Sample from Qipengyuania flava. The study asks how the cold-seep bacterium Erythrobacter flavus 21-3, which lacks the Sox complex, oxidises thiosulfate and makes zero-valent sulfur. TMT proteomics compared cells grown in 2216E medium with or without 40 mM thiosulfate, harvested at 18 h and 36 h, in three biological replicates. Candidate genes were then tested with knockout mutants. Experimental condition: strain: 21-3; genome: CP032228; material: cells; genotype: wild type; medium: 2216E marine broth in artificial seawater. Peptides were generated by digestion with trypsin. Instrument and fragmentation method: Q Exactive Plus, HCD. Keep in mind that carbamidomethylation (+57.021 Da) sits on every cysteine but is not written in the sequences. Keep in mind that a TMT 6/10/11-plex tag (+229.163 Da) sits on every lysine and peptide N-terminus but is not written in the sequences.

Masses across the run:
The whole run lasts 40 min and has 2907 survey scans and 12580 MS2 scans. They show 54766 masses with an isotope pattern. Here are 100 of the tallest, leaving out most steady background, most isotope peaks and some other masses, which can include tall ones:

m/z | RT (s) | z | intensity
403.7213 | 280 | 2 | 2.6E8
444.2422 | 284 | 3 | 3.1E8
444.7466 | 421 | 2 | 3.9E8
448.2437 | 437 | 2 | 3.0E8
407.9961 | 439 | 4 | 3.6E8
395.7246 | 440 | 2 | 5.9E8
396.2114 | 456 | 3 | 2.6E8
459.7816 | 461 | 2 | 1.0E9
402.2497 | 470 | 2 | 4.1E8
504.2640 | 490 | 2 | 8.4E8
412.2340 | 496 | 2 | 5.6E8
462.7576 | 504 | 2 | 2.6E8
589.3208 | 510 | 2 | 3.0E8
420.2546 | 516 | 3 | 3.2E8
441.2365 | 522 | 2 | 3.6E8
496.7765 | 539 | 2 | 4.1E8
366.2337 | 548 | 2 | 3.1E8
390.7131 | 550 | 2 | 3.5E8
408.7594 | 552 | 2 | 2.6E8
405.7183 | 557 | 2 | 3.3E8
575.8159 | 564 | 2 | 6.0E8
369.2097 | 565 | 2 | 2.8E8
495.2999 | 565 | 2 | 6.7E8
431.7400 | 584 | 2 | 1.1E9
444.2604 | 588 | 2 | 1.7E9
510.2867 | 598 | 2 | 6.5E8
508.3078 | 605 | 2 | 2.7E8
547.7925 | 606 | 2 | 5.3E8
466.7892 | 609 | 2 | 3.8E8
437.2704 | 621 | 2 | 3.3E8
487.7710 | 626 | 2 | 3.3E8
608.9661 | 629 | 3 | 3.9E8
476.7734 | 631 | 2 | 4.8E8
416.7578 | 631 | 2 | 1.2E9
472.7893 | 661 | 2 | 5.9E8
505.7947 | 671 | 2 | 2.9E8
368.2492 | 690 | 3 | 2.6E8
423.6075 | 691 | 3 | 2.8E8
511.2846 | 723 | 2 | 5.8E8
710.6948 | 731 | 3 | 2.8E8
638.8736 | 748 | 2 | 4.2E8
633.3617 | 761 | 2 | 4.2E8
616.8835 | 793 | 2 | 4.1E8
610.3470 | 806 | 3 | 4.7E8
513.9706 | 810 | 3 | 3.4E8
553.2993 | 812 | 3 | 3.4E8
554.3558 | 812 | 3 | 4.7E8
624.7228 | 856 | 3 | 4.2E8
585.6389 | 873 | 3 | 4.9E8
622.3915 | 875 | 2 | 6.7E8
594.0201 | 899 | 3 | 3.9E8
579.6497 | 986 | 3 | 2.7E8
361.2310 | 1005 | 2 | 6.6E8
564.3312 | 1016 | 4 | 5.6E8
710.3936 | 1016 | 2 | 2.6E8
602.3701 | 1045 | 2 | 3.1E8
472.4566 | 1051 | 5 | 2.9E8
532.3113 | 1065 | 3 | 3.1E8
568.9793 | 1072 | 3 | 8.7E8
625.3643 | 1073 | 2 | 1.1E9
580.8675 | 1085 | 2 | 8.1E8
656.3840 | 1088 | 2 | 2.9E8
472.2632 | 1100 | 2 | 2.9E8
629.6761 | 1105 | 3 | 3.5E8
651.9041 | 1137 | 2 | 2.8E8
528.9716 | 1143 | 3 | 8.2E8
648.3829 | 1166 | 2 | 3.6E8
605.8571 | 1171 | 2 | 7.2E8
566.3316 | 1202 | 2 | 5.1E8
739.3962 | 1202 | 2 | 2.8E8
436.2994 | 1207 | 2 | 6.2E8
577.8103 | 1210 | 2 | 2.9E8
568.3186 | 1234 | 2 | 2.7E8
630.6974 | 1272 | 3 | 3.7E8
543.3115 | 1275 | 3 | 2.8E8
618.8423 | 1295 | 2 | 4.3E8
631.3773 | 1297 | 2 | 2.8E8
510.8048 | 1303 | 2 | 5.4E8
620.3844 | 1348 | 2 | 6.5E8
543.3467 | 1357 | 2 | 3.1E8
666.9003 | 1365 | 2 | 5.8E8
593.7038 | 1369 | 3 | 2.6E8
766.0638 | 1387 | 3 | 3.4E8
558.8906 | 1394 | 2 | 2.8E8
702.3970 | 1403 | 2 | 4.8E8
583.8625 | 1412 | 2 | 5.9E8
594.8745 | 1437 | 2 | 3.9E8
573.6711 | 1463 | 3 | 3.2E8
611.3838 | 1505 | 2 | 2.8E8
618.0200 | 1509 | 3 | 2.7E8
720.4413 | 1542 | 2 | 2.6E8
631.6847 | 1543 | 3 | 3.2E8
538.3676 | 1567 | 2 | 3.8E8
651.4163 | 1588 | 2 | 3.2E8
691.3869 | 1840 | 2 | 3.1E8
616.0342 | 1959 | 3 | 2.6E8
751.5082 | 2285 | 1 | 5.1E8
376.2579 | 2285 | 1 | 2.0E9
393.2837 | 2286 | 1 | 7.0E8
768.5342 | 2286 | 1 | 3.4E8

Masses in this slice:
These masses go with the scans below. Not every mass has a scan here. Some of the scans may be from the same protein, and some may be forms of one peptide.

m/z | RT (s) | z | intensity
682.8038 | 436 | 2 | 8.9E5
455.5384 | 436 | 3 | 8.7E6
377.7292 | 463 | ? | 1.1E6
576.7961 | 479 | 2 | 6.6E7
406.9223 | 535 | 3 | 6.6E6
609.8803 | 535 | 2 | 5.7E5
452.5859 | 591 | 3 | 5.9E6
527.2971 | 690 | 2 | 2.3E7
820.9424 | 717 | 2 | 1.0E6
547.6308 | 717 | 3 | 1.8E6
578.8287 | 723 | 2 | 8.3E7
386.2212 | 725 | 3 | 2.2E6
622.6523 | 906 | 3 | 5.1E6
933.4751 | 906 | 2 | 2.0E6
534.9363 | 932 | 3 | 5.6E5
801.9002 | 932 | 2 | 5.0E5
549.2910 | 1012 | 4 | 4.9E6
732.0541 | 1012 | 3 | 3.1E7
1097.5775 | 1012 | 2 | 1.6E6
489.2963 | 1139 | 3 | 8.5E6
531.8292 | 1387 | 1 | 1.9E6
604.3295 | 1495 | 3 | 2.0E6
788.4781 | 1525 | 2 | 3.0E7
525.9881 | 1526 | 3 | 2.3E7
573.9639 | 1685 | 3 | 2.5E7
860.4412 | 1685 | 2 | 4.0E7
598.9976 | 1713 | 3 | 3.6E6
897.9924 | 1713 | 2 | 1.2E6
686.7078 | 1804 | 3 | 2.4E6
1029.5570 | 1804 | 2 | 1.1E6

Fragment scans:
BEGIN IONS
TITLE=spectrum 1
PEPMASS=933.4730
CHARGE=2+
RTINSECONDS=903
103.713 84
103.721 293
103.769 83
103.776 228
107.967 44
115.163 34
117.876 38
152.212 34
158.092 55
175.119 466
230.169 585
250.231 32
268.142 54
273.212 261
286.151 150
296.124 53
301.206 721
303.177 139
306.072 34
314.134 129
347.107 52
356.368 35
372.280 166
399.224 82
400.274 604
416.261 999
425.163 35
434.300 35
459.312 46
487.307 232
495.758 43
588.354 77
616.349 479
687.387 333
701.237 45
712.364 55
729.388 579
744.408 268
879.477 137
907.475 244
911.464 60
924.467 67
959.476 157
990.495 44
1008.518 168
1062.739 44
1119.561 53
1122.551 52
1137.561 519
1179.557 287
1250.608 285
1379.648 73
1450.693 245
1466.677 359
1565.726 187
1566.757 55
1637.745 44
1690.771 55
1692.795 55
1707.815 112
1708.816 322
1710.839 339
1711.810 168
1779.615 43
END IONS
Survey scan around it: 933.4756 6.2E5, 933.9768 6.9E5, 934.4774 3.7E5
Sequence: AVSEAGYTEPTDIQR
Posterior probability: 0.99
Other candidates: none close
Protein: DEAD-box ATP-dependent RNA helicase RhpA (D0Y83_12370, A0A5P6ND55, Qipengyuania flava)
What each peak is: 175.12 y1; 303.18 y2; 416.26 y3; 729.39 y6; 959.48 y8; 1122.55 y9; 1179.56 y10; 1250.61 y11; 1379.65 y12; 1466.68 y13; 1565.73 y14; 301.21 b1; 400.27 b2; 487.31 b3; 616.35 b4; 687.39 b5; 744.41 b6; 907.48 b7; 1008.52 b8; 1137.56 b9; 1450.69 b12; 158.09 y1-NH3; 286.15 y2-NH3; 712.36 y6-NH3; 1119.56 b9-H2O; 273.21 a1; 372.28 a2; 459.31 a3; 588.35 a4; 879.48 a7; 924.47 precursor-H2O^2; 296.12 internal PTD-H2O; 314.13 internal PTD; 230.17 whole tag

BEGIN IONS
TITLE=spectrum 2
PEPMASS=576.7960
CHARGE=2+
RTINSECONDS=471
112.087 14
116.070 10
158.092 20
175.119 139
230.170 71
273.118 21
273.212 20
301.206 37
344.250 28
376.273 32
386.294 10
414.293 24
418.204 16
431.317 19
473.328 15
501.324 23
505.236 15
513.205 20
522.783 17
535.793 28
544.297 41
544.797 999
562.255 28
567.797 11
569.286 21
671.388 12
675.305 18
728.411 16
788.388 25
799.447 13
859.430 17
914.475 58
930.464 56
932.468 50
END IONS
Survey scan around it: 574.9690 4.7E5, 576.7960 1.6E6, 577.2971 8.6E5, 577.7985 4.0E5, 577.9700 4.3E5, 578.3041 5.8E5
Sequence: ALSM(ox)SGADR
Posterior probability: 0.99
Other candidates: none close
Protein: Tetratricopeptide repeat protein (D0Y83_11110, A0A5P6NCJ8, Qipengyuania flava)
What each peak is: 175.12 y1; 418.20 y4; 505.24 y5; 301.21 b1; 414.29 b2; 501.32 b3; 158.09 y1-NH3; 273.12 y2-NH3; 675.31 y7-CH4SO; 788.39 y8-CH4SO; 671.39 b5-CH4SO; 728.41 b6-CH4SO; 799.45 b7-CH4SO; 914.48 b8-CH4SO; 273.21 a1; 386.29 a2; 473.33 a3; 544.80 precursor-CH4SO^2; 567.80 precursor-H2O^2; 112.09 imm(R-NH3); 230.17 whole tag

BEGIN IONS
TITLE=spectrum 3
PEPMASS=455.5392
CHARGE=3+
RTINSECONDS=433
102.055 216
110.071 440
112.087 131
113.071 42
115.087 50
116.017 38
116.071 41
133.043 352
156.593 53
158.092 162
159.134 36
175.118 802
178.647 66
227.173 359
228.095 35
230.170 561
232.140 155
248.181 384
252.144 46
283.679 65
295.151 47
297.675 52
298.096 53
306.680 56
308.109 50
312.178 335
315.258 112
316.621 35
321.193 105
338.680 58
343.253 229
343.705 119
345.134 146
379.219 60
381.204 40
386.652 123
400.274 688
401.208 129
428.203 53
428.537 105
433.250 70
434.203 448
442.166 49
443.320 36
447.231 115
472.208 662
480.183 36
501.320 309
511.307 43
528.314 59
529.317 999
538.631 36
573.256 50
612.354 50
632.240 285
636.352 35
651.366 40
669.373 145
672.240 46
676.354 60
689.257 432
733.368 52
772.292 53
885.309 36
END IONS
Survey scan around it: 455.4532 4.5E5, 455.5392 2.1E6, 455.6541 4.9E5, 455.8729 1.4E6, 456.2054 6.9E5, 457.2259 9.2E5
Sequence: LGEM(ox)GCCHR
Posterior probability: 0.99
Other candidates: none close
Protein: Threonine--tRNA ligase (thrS, A0A3T1CF81, Qipengyuania flava)
What each peak is: 175.12 y1; 312.18 y2; 156.59 y2^2; 472.21 y3; 632.24 y4; 316.62 y4^2; 689.26 y5; 345.13 y5^2; 343.25 b1; 400.27 b2; 529.32 b3; 676.35 b4; 733.37 b5; 158.09 y1-NH3; 295.15 y2-NH3; 228.10 y3-NH3^2; 308.11 y4-NH3^2; 672.24 y5-NH3; 772.29 y6-CH4SO; 511.31 b3-H2O; 612.35 b4-CH4SO; 669.37 b5-CH4SO; 315.26 a1; 501.32 a3; 434.20 precursor-CH4SO^3; 298.10 internal CH; 102.06 imm(E); 110.07 imm(H); 112.09 imm(R-NH3); 133.04 imm(C(cam)); 230.17 whole tag

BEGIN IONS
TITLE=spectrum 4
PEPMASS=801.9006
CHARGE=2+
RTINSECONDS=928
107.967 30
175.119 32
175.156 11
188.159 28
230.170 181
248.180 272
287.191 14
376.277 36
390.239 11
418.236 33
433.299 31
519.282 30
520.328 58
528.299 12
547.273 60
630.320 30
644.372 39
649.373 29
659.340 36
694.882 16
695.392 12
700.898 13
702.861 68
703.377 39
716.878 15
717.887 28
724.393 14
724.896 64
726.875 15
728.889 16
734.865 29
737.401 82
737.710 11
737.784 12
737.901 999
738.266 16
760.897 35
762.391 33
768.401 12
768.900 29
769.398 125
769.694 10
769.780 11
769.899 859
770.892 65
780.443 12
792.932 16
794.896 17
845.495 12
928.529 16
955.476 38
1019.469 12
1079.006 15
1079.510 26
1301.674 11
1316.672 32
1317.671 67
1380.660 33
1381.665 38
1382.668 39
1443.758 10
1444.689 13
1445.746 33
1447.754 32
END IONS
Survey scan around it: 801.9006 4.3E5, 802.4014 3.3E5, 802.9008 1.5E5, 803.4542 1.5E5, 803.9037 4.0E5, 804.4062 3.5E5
Sequence: GMEM(ox)M(ox)LESGK
Posterior probability: 0.90
Other candidates: none close
Protein: Tetratricopeptide repeat protein (D0Y83_11110, A0A5P6NCJ8, Qipengyuania flava)
What each peak is: 376.28 y1; 433.30 y2; 520.33 y3; 649.37 y4; 287.19 b1; 418.24 b2; 547.27 b3; 845.50 y6-CH4SO; 1019.47 b7-CH4SO; 390.24 a2; 519.28 a3; 769.90 precursor-CH4SO^2; 230.17 whole tag

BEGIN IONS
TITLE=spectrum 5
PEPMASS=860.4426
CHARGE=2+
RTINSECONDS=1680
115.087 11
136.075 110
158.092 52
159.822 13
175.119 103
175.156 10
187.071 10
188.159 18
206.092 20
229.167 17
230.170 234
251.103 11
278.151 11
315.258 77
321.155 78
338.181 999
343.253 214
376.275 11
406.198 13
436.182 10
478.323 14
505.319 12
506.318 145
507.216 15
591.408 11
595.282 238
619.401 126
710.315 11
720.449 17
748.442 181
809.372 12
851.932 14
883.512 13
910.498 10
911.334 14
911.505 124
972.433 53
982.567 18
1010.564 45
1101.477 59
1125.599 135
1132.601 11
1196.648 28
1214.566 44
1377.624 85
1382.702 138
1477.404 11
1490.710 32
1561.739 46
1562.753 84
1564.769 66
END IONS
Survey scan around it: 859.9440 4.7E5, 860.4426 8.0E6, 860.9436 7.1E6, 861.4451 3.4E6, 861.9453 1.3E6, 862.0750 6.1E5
Sequence: LYLEYVDAADYR
Posterior probability: 0.99
Other candidates: none close
Protein: Tetratricopeptide repeat protein (D0Y83_11110, A0A5P6NCJ8, Qipengyuania flava)
What each peak is: 175.12 y1; 338.18 y2; 595.28 y5; 710.32 y6; 809.37 y7; 972.43 y8; 1101.48 y9; 1214.57 y10; 1377.62 y11; 343.25 b1; 506.32 b2; 619.40 b3; 748.44 b4; 911.51 b5; 1010.56 b6; 1125.60 b7; 1196.65 b8; 1382.70 b10; 158.09 y1-NH3; 321.16 y2-NH3; 436.18 y3-NH3; 507.22 y4-NH3; 315.26 a1; 478.32 a2; 591.41 a3; 720.45 a4; 883.51 a5; 851.93 precursor-NH3^2; 187.07 internal DA; 406.20 internal YLE; 136.08 imm(Y); 230.17 whole tag

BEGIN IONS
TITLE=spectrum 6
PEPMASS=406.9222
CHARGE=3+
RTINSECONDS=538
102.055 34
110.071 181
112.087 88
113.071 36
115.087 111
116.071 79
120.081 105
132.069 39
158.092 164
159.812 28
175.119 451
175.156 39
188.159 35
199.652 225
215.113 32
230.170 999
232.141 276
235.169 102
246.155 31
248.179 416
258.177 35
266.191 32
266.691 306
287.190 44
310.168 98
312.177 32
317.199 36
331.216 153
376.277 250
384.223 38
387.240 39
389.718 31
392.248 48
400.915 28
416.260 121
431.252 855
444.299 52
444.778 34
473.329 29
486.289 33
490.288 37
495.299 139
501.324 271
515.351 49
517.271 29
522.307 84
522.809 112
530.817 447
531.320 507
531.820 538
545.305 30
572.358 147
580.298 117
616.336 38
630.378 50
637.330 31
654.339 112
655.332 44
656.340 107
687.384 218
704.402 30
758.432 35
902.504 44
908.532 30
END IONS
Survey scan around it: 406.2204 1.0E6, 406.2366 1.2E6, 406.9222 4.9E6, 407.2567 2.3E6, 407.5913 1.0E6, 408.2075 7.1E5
Sequence: TLGADRK
Posterior probability: 0.90
Other candidates: none close
Protein: 3-oxoacyl-[acyl-carrier-protein] synthase 1 (fabB, A0A3T1CIZ4, Qipengyuania flava)
What each peak is: 376.28 y1; 266.69 y2^2; 444.78 y6^2; 331.22 b1; 444.30 b2; 501.32 b3; 572.36 b4; 687.38 b5; 515.35 y2-NH3; 258.18 y2-NH3^2; 630.38 y3-NH3; 758.43 y5-NH3; 473.33 a3; 400.92 precursor-H2O^3; 112.09 imm(R-NH3); 230.17 whole tag

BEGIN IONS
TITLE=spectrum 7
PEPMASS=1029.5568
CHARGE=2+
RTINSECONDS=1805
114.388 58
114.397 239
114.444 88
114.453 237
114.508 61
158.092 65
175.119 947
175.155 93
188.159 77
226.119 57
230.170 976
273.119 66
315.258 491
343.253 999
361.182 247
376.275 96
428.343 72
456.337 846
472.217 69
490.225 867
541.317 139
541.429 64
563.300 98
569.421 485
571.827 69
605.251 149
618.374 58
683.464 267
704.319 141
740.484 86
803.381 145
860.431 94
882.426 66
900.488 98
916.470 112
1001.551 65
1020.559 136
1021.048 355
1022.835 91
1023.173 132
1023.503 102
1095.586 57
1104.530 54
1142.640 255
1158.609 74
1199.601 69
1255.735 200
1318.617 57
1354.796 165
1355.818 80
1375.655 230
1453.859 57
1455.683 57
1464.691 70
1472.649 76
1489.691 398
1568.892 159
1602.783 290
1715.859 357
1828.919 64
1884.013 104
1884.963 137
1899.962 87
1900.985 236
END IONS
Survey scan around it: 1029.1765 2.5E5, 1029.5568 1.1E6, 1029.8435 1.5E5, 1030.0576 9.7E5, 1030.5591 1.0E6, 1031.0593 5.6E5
Sequence: ILLNGCELLVVDEADR
Posterior probability: 0.99
Other candidates: none close
Protein: DEAD-box ATP-dependent RNA helicase RhpA (D0Y83_12370, A0A5P6ND55, Qipengyuania flava)
What each peak is: 175.12 y1; 361.18 y3; 490.23 y4; 605.25 y5; 704.32 y6; 803.38 y7; 916.47 y8; 1318.62 y11; 1375.66 y12; 1489.69 y13; 1602.78 y14; 1715.86 y15; 343.25 b1; 456.34 b2; 569.42 b3; 683.46 b4; 740.48 b5; 1142.64 b8; 1255.74 b9; 1354.80 b10; 1453.86 b11; 1568.89 b12; 158.09 y1-NH3; 273.12 y2-NH3; 472.22 y4-H2O; 315.26 a1; 428.34 a2; 541.43 a3; 1020.56 precursor-H2O^2; 1021.05 precursor-NH3^2; 230.17 whole tag

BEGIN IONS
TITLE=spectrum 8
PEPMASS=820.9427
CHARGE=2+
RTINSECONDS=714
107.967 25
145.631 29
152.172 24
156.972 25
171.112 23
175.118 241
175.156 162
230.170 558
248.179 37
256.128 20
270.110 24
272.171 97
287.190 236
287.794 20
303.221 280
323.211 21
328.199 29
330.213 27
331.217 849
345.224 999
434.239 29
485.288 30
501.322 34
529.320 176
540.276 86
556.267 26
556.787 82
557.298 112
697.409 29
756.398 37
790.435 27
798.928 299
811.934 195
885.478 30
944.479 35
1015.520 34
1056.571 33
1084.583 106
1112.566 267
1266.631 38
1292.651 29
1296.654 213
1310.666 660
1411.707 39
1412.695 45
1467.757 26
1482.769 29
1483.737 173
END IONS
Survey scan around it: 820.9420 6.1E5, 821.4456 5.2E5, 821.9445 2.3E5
Sequence: TPTPASTAQPDGIR
Posterior probability: 0.99
Other candidates: none close
Protein: histidine kinase (D0Y83_08290, A0A5P6NBF6, Qipengyuania flava)
What each peak is: 175.12 y1; 345.22 y3; 557.30 y5; 756.40 y7; 944.48 y9; 1015.52 y10; 1112.57 y11; 556.79 y11^2; 1310.67 y13; 331.22 b1; 529.32 b3; 697.41 b5; 885.48 b7; 1084.58 b9; 1296.65 b11; 328.20 y3-NH3; 540.28 y5-NH3; 1292.65 y13-H2O; 303.22 a1; 501.32 a3; 811.93 precursor-H2O^2; 171.11 internal GI; 256.13 internal PAS; 270.11 internal PDG; 556.27 internal PASTAQ; 230.17 whole tag

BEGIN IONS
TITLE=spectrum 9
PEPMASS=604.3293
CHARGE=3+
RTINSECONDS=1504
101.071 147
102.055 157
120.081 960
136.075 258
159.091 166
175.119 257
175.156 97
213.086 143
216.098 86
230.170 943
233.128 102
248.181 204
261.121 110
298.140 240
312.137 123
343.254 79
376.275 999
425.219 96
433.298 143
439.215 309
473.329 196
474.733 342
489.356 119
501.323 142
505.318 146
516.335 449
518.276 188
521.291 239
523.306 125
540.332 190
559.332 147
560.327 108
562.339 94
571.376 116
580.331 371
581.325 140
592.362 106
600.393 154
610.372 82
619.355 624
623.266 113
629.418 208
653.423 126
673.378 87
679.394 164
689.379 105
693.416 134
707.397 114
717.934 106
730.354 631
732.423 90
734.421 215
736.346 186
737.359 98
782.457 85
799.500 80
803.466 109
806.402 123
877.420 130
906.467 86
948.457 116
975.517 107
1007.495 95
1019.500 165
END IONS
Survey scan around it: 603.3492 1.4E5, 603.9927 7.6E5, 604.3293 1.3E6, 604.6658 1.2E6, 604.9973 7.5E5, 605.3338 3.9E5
Sequence: GSGSPDFAAVLGM(ox)K
Posterior probability: 0.99
Other candidates: none close
Protein: Type IV secretion system protein virB4 (EKJ_24640, A0A3T1CKU8, Qipengyuania flava)
What each peak is: 376.28 y1; 523.31 y2; 580.33 y3; 693.42 y4; 518.28 b4; 730.35 b6; 877.42 b7; 948.46 b8; 1019.50 b9; 516.34 y3-CH4SO; 629.42 y4-CH4SO; 120.08 imm(F); 230.17 whole tag

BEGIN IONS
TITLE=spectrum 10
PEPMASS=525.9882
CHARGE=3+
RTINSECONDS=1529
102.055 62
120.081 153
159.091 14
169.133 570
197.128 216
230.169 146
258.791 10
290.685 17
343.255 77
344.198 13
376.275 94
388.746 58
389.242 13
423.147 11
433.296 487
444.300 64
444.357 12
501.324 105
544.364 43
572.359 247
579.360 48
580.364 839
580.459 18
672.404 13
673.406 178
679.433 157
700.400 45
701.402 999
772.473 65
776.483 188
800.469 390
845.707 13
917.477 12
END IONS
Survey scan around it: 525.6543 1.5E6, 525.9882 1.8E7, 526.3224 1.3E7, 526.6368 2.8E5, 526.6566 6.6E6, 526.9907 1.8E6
Sequence: LTGAEVPVFGK
Posterior probability: 0.99
Other candidates: none close
Protein: DEAD-box ATP-dependent RNA helicase RhpA (D0Y83_12370, A0A5P6ND55, Qipengyuania flava)
What each peak is: 376.28 y1; 433.30 y2; 580.36 y3; 290.69 y3^2; 679.43 y4; 776.48 y5; 388.75 y5^2; 343.26 b1; 444.30 b2; 501.32 b3; 572.36 b4; 701.40 b5; 800.47 b6; 544.36 a4; 673.41 a5; 772.47 a6; 169.13 internal VP-CO; 197.13 internal VP; 344.20 internal PVF; 102.06 imm(E); 120.08 imm(F); 230.17 whole tag

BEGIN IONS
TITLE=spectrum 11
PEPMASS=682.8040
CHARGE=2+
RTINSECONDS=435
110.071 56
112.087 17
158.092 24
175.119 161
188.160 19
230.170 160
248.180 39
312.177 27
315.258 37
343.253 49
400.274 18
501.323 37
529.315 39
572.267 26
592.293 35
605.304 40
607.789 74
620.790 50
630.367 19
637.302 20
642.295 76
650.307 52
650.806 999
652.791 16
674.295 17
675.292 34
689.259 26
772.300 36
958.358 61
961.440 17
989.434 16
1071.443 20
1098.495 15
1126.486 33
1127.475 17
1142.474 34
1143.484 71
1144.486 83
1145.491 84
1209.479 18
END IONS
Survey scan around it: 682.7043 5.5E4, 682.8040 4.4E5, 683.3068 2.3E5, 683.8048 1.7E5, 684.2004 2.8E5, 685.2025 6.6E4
Same neutral mass as scan 3, in a different charge state and at about the same time. Recurring here: scan 3's b1, b2, b3, y1, y2 and y5.
Sequence: LGEM(ox)GCCHR
Posterior probability: 0.99
Other candidates: none close
Protein: Threonine--tRNA ligase (thrS, A0A3T1CF81, Qipengyuania flava)
What each peak is: 175.12 y1; 312.18 y2; 689.26 y5; 343.25 b1; 400.27 b2; 529.32 b3; 158.09 y1-NH3; 772.30 y6-CH4SO; 958.36 y8-CH4SO; 989.43 b7-CH4SO; 1126.49 b8-CH4SO; 315.26 a1; 501.32 a3; 650.81 precursor-CH4SO^2; 674.30 precursor-NH3^2; 110.07 imm(H); 112.09 imm(R-NH3); 230.17 whole tag

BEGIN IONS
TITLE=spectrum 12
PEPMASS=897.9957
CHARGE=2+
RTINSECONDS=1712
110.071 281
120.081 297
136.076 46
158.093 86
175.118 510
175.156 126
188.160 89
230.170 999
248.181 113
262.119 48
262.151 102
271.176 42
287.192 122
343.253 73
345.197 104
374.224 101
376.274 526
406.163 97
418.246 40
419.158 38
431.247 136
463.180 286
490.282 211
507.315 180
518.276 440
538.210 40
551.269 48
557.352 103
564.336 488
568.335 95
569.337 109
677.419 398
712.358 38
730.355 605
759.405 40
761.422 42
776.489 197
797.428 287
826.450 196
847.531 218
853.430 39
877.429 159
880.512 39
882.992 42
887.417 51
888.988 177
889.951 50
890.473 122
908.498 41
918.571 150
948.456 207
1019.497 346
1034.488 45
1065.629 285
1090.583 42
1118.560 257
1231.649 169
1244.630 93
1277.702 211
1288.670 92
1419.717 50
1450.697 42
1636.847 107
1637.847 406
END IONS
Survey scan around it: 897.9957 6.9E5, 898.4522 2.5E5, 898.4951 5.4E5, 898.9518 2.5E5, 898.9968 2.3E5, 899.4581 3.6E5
Compared with scan 9, this peptide measures about 15.99 Da lighter. Recurring here: that scan's b4, b6, b7, b8, b9 and y1. Moved by the same mass: scan 9's y2 to 507.32, y3 to 564.34, y4 to 677.42.
Sequence: GSGSPDFAAVLGMK
Posterior probability: 0.99
Other candidates: none close
Protein: Type IV secretion system protein virB4 (EKJ_24640, A0A3T1CKU8, Qipengyuania flava)
What each peak is: 376.27 y1; 507.32 y2; 564.34 y3; 677.42 y4; 776.49 y5; 847.53 y6; 918.57 y7; 1065.63 y8; 1277.70 y10; 287.19 b1; 374.22 b2; 431.25 b3; 518.28 b4; 730.36 b6; 877.43 b7; 948.46 b8; 1019.50 b9; 1118.56 b10; 1231.65 b11; 1288.67 b12; 1419.72 b13; 490.28 y2-NH3; 888.99 precursor-H2O^2; 120.08 imm(F); 230.17 whole tag

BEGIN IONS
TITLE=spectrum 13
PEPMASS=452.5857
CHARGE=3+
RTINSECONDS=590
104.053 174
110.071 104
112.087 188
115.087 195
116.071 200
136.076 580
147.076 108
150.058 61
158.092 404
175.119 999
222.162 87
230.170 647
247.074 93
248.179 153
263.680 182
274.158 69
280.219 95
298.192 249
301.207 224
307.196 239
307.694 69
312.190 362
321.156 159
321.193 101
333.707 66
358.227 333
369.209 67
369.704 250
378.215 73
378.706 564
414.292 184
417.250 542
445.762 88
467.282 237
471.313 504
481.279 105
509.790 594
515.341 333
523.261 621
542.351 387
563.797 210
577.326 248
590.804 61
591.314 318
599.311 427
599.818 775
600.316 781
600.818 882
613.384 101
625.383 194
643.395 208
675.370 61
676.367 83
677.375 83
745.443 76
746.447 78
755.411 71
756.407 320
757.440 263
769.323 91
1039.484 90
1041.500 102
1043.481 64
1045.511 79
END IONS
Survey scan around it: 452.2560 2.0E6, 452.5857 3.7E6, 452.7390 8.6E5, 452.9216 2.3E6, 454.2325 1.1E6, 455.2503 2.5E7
Sequence: KMDGAGYR
Posterior probability: 0.80
Other candidates: none close
Protein: Threonine--tRNA ligase (thrS, A0A3T1CF81, Qipengyuania flava), if the peptide is right
What each peak is: 175.12 y1; 523.26 y5; 769.32 y7; 417.25 b3^2; 445.76 b4^2; 481.28 b5^2; 509.79 b6^2; 158.09 y1-NH3; 321.16 y2-NH3; 104.05 imm(M); 112.09 imm(R-NH3); 136.08 imm(Y); 230.17 whole tag

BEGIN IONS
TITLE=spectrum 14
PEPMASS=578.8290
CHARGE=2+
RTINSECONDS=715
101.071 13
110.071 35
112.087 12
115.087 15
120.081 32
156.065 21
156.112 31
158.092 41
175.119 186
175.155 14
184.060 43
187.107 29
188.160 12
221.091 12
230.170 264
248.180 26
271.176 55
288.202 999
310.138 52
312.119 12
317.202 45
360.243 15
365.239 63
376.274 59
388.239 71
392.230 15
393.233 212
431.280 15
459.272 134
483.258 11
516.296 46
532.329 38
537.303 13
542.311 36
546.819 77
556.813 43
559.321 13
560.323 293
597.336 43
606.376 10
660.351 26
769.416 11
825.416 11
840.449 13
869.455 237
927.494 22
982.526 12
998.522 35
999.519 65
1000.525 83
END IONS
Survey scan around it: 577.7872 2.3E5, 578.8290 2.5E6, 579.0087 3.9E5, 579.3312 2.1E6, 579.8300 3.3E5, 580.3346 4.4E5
Sequence: SAATPPDLR
Posterior probability: 0.99
Other candidates: none close
Protein: Threonine--tRNA ligase (thrS, A0A3T1CF81, Qipengyuania flava)
What each peak is: 175.12 y1; 288.20 y2; 597.34 y5; 769.42 y7; 840.45 y8; 317.20 b1; 388.24 b2; 459.27 b3; 560.32 b4; 869.46 b7; 158.09 y1-NH3; 271.18 y2-NH3; 483.26 y4-NH3; 542.31 b4-H2O; 360.24 a2; 431.28 a3; 532.33 a4; 310.14 internal PPD; 112.09 imm(R-NH3); 230.17 whole tag

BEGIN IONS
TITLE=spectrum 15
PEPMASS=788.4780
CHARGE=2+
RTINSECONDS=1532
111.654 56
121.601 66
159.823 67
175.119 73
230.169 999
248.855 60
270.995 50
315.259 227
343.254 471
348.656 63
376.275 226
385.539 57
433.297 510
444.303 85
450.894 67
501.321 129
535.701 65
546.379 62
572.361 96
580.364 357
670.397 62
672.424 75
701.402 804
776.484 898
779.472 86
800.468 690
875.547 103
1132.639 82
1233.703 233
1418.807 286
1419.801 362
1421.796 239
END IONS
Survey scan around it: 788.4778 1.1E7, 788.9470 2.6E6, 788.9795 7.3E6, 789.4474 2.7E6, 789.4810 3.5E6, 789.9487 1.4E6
The same neutral mass as scan 10, at another charge and at about the same time. Recurring here: scan 10's b3, b4, b5, b6, y1, y2, y3 and y5.
Sequence: LTGAEVPVFGK
Posterior probability: 0.99
Other candidates: none close
Protein: DEAD-box ATP-dependent RNA helicase RhpA (D0Y83_12370, A0A5P6ND55, Qipengyuania flava)
What each peak is: 376.28 y1; 433.30 y2; 580.36 y3; 776.48 y5; 875.55 y6; 1233.70 y10; 343.25 b1; 444.30 b2; 501.32 b3; 572.36 b4; 701.40 b5; 800.47 b6; 315.26 a1; 779.47 precursor-H2O^2; 230.17 whole tag

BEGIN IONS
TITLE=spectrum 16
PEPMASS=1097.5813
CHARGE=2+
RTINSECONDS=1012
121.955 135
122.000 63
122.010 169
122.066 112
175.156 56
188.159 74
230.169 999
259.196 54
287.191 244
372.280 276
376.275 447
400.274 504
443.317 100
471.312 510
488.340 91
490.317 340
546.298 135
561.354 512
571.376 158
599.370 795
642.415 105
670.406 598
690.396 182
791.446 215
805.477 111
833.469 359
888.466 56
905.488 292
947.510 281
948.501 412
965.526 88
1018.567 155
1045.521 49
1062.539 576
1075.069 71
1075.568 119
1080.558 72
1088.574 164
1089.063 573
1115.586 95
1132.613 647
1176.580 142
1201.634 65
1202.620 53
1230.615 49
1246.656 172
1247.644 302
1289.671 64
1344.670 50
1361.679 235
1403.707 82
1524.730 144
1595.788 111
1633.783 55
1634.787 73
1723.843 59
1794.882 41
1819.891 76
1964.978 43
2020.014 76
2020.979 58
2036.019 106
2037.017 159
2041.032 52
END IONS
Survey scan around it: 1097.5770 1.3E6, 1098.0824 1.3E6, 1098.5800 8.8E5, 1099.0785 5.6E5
Sequence: GLAQAYNN(deam)NINTEANK
Posterior probability: 0.98
Other candidates: none close
Protein: Tetratricopeptide repeat protein (D0Y83_11110, A0A5P6NCJ8, Qipengyuania flava)
What each peak is: 376.28 y1; 490.32 y2; 561.35 y3; 690.40 y4; 791.45 y5; 905.49 y6; 1018.57 y7; 1132.61 y8; 1247.64 y9; 1361.68 y10; 1595.79 y12; 1723.84 y13; 1794.88 y14; 287.19 b1; 400.27 b2; 471.31 b3; 599.37 b4; 670.41 b5; 833.47 b6; 947.51 b7; 1062.54 b8; 1176.58 b9; 1289.67 b10; 1403.71 b11; 1633.78 b13; 888.47 y6-NH3; 1115.59 y8-NH3; 1230.62 y9-NH3; 1045.52 b8-NH3; 259.20 a1; 372.28 a2; 443.32 a3; 571.38 a4; 642.42 a5; 805.48 a6; 1088.57 precursor-H2O^2; 1089.06 precursor-NH3^2; 230.17 whole tag; 1634.79 b13+i

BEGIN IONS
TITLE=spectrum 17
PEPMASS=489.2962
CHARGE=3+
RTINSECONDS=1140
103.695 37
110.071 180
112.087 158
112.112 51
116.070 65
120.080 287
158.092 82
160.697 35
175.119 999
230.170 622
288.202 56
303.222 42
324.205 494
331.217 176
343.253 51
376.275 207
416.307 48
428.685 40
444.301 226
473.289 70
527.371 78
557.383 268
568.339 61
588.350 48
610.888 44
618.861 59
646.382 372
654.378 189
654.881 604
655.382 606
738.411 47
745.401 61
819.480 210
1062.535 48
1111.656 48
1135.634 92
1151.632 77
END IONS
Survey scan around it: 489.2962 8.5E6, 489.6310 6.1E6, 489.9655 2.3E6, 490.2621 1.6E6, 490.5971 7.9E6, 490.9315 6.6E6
Sequence: TILFDKDR
Posterior probability: 0.75
Other candidates: none close
Protein: Type IV secretion system protein virB4 (EKJ_24640, A0A3T1CKU8, Qipengyuania flava), if the peptide is right
What each peak is: 175.12 y1; 324.21 y3^2; 568.34 y7^2; 331.22 b1; 444.30 b2; 557.38 b3; 819.48 b5; 646.38 b7^2; 158.09 y1-NH3; 745.40 y4-NH3; 303.22 a1; 416.31 a2; 473.29 internal DK; 112.09 imm(R-NH3); 120.08 imm(F); 230.17 whole tag

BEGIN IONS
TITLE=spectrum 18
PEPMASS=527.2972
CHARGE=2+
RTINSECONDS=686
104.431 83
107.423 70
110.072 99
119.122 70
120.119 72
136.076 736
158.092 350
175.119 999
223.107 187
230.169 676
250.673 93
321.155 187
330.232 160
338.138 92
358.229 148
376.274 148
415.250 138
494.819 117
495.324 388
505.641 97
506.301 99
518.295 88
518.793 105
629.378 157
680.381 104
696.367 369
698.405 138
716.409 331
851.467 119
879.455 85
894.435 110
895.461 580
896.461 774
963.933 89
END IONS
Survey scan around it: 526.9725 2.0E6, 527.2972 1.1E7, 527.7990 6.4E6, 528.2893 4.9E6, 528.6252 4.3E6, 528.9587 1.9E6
Sequence: QGITSYR
Posterior probability: 0.80
Other candidates: none close
Protein: Threonine--tRNA ligase (thrS, A0A3T1CF81, Qipengyuania flava), if the peptide is right
What each peak is: 175.12 y1; 696.37 y6; 358.23 b1; 415.25 b2; 629.38 b4; 716.41 b5; 158.09 y1-NH3; 321.16 y2-NH3; 698.41 b5-H2O; 330.23 a1; 518.30 precursor-H2O^2; 518.79 precursor-NH3^2; 136.08 imm(Y); 230.17 whole tag

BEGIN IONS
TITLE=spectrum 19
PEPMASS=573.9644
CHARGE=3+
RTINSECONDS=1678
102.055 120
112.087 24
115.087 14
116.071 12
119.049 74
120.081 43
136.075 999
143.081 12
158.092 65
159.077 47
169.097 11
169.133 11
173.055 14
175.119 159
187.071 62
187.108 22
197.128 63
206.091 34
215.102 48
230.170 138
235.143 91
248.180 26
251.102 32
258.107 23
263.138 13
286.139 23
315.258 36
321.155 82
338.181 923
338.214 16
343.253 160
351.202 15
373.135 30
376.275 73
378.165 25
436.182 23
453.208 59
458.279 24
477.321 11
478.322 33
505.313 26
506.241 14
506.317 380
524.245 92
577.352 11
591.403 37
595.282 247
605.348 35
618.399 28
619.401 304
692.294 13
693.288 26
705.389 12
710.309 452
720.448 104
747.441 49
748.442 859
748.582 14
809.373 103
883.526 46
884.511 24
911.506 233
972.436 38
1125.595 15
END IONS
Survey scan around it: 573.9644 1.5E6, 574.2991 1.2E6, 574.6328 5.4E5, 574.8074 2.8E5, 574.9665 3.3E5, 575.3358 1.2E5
Same neutral mass as scan 5, in a different charge state and at about the same time. Recurring here: that scan's b5, b7, y1, y2, y5, y6, y7 and y8.
Sequence: LYLEYVDAADYR
Posterior probability: 0.99
Other candidates: none close
Protein: Tetratricopeptide repeat protein (D0Y83_11110, A0A5P6NCJ8, Qipengyuania flava)
What each peak is: 175.12 y1; 338.18 y2; 453.21 y3; 524.25 y4; 595.28 y5; 710.31 y6; 809.37 y7; 972.44 y8; 343.25 b1; 506.32 b2; 619.40 b3; 748.44 b4; 911.51 b5; 1125.60 b7; 158.09 y1-NH3; 321.16 y2-NH3; 436.18 y3-NH3; 692.29 y6-H2O; 693.29 y6-NH3; 315.26 a1; 478.32 a2; 591.40 a3; 720.45 a4; 115.09 internal AA-CO; 143.08 internal AA; 159.08 internal DA-CO; 187.07 internal DA; 187.11 internal VD-CO; 215.10 internal VD; 235.14 internal YV-CO; 258.11 internal DAA; 263.14 internal YV; 286.14 internal VDA; 373.14 internal DAAD; 378.17 internal YVD; 102.06 imm(E); 112.09 imm(R-NH3); 136.08 imm(Y); 230.17 whole tag

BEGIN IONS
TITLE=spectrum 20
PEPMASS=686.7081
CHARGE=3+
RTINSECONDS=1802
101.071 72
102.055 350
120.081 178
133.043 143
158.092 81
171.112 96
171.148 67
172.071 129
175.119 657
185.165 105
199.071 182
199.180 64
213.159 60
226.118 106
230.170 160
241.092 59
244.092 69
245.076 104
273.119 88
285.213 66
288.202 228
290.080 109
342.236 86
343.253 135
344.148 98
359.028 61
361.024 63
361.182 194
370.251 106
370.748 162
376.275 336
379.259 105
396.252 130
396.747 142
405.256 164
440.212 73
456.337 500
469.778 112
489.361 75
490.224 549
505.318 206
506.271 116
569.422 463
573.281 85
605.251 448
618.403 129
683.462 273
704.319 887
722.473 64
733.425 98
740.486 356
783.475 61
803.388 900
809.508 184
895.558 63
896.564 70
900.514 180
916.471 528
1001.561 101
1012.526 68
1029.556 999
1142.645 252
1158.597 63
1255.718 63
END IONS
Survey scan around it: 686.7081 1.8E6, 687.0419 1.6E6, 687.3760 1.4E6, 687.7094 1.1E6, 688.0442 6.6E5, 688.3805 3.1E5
The same neutral mass as scan 7, at another charge and at about the same time. Shared peaks include scan 7's b9, y1, y3, y4, y5, y6, y7 and y8.
Sequence: ILLNGCELLVVDEADR
Posterior probability: 0.99
Other candidates: none close
Protein: DEAD-box ATP-dependent RNA helicase RhpA (D0Y83_12370, A0A5P6ND55, Qipengyuania flava)
What each peak is: 175.12 y1; 361.18 y3; 490.22 y4; 605.25 y5; 704.32 y6; 803.39 y7; 916.47 y8; 1158.60 y10; 343.25 b1; 456.34 b2; 569.42 b3; 683.46 b4; 740.49 b5; 900.51 b6; 1029.56 b7; 1142.65 b8; 1255.72 b9; 158.09 y1-NH3; 273.12 y2-NH3; 344.15 y6-NH3^2; 506.27 y9-H2O^2; 722.47 b5-H2O; 1012.53 b7-NH3; 1001.56 a7; 172.07 internal NG; 185.17 internal LV-CO; 213.16 internal LV; 245.08 internal DE; 290.08 internal CE; 102.06 imm(E); 133.04 imm(C(cam)); 230.17 whole tag

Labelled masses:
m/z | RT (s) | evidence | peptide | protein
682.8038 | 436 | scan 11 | LGEM(ox)GCCHR | thrS
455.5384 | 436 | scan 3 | LGEM(ox)GCCHR | thrS
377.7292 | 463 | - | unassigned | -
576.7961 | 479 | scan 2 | ALSM(ox)SGADR | Tetratricopeptide repeat protein (A0A5P6NCJ8)
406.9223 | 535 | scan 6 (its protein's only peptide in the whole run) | TLGADRK | fabB (rests on one peptide)
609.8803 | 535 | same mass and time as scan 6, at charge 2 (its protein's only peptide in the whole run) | TLGADRK | fabB (rests on one peptide)
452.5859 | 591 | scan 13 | KMDGAGYR (uncertain) | thrS, if the peptide is right
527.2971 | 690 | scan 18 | QGITSYR (uncertain) | thrS, if the peptide is right
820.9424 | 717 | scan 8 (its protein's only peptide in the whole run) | TPTPASTAQPDGIR | histidine kinase (A0A5P6NBF6) (rests on one peptide)
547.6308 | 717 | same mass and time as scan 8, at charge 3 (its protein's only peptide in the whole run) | TPTPASTAQPDGIR | histidine kinase (A0A5P6NBF6) (rests on one peptide)
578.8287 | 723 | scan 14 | SAATPPDLR | thrS
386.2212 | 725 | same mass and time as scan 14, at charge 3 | SAATPPDLR | thrS
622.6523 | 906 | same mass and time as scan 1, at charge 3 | AVSEAGYTEPTDIQR | DEAD-box ATP-dependent RNA helicase RhpA (A0A5P6ND55)
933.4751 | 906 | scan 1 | AVSEAGYTEPTDIQR | DEAD-box ATP-dependent RNA helicase RhpA (A0A5P6ND55)
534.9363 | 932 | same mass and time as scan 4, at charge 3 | GMEM(ox)M(ox)LESGK | Tetratricopeptide repeat protein (A0A5P6NCJ8)
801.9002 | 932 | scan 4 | GMEM(ox)M(ox)LESGK | Tetratricopeptide repeat protein (A0A5P6NCJ8)
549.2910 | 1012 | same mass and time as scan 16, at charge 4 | GLAQAYNN(deam)NINTEANK | Tetratricopeptide repeat protein (A0A5P6NCJ8)
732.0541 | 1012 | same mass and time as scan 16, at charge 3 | GLAQAYNN(deam)NINTEANK | Tetratricopeptide repeat protein (A0A5P6NCJ8)
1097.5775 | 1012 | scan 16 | GLAQAYNN(deam)NINTEANK | Tetratricopeptide repeat protein (A0A5P6NCJ8)
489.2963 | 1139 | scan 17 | TILFDKDR (uncertain) | Type IV secretion system protein virB4 (A0A3T1CKU8), if the peptide is right
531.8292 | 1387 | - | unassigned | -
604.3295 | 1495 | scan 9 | GSGSPDFAAVLGM(ox)K | Type IV secretion system protein virB4 (A0A3T1CKU8)
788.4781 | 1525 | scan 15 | LTGAEVPVFGK | DEAD-box ATP-dependent RNA helicase RhpA (A0A5P6ND55)
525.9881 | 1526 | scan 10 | LTGAEVPVFGK | DEAD-box ATP-dependent RNA helicase RhpA (A0A5P6ND55)
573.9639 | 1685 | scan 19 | LYLEYVDAADYR | Tetratricopeptide repeat protein (A0A5P6NCJ8)
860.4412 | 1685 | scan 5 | LYLEYVDAADYR | Tetratricopeptide repeat protein (A0A5P6NCJ8)
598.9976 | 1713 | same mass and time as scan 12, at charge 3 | GSGSPDFAAVLGMK | Type IV secretion system protein virB4 (A0A3T1CKU8)
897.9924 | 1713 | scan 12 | GSGSPDFAAVLGMK | Type IV secretion system protein virB4 (A0A3T1CKU8)
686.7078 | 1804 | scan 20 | ILLNGCELLVVDEADR | DEAD-box ATP-dependent RNA helicase RhpA (A0A5P6ND55)
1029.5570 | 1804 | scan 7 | ILLNGCELLVVDEADR | DEAD-box ATP-dependent RNA helicase RhpA (A0A5P6ND55)

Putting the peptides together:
- Scans 1, 7, 10, 15 and 20: 3 peptides of DEAD-box ATP-dependent RNA helicase RhpA (D0Y83_12370, A0A5P6ND55, Qipengyuania flava). These scans cover residues 15-29, 142-157 and 360-370 of its 463 residues.
- Scans 2, 4, 5, 16 and 19: 4 peptides of Tetratricopeptide repeat protein (D0Y83_11110, A0A5P6NCJ8, Qipengyuania flava). These scans cover residues 115-124, 210-225, 276-287 and 371-379 of its 430 residues.
- Scans 3, 11 and 14: 2 peptides of Threonine--tRNA ligase (thrS, A0A3T1CF81, Qipengyuania flava). These scans cover residues 382-390 and 661-669 of its 669 residues. Scans 13 and 18 may belong here too.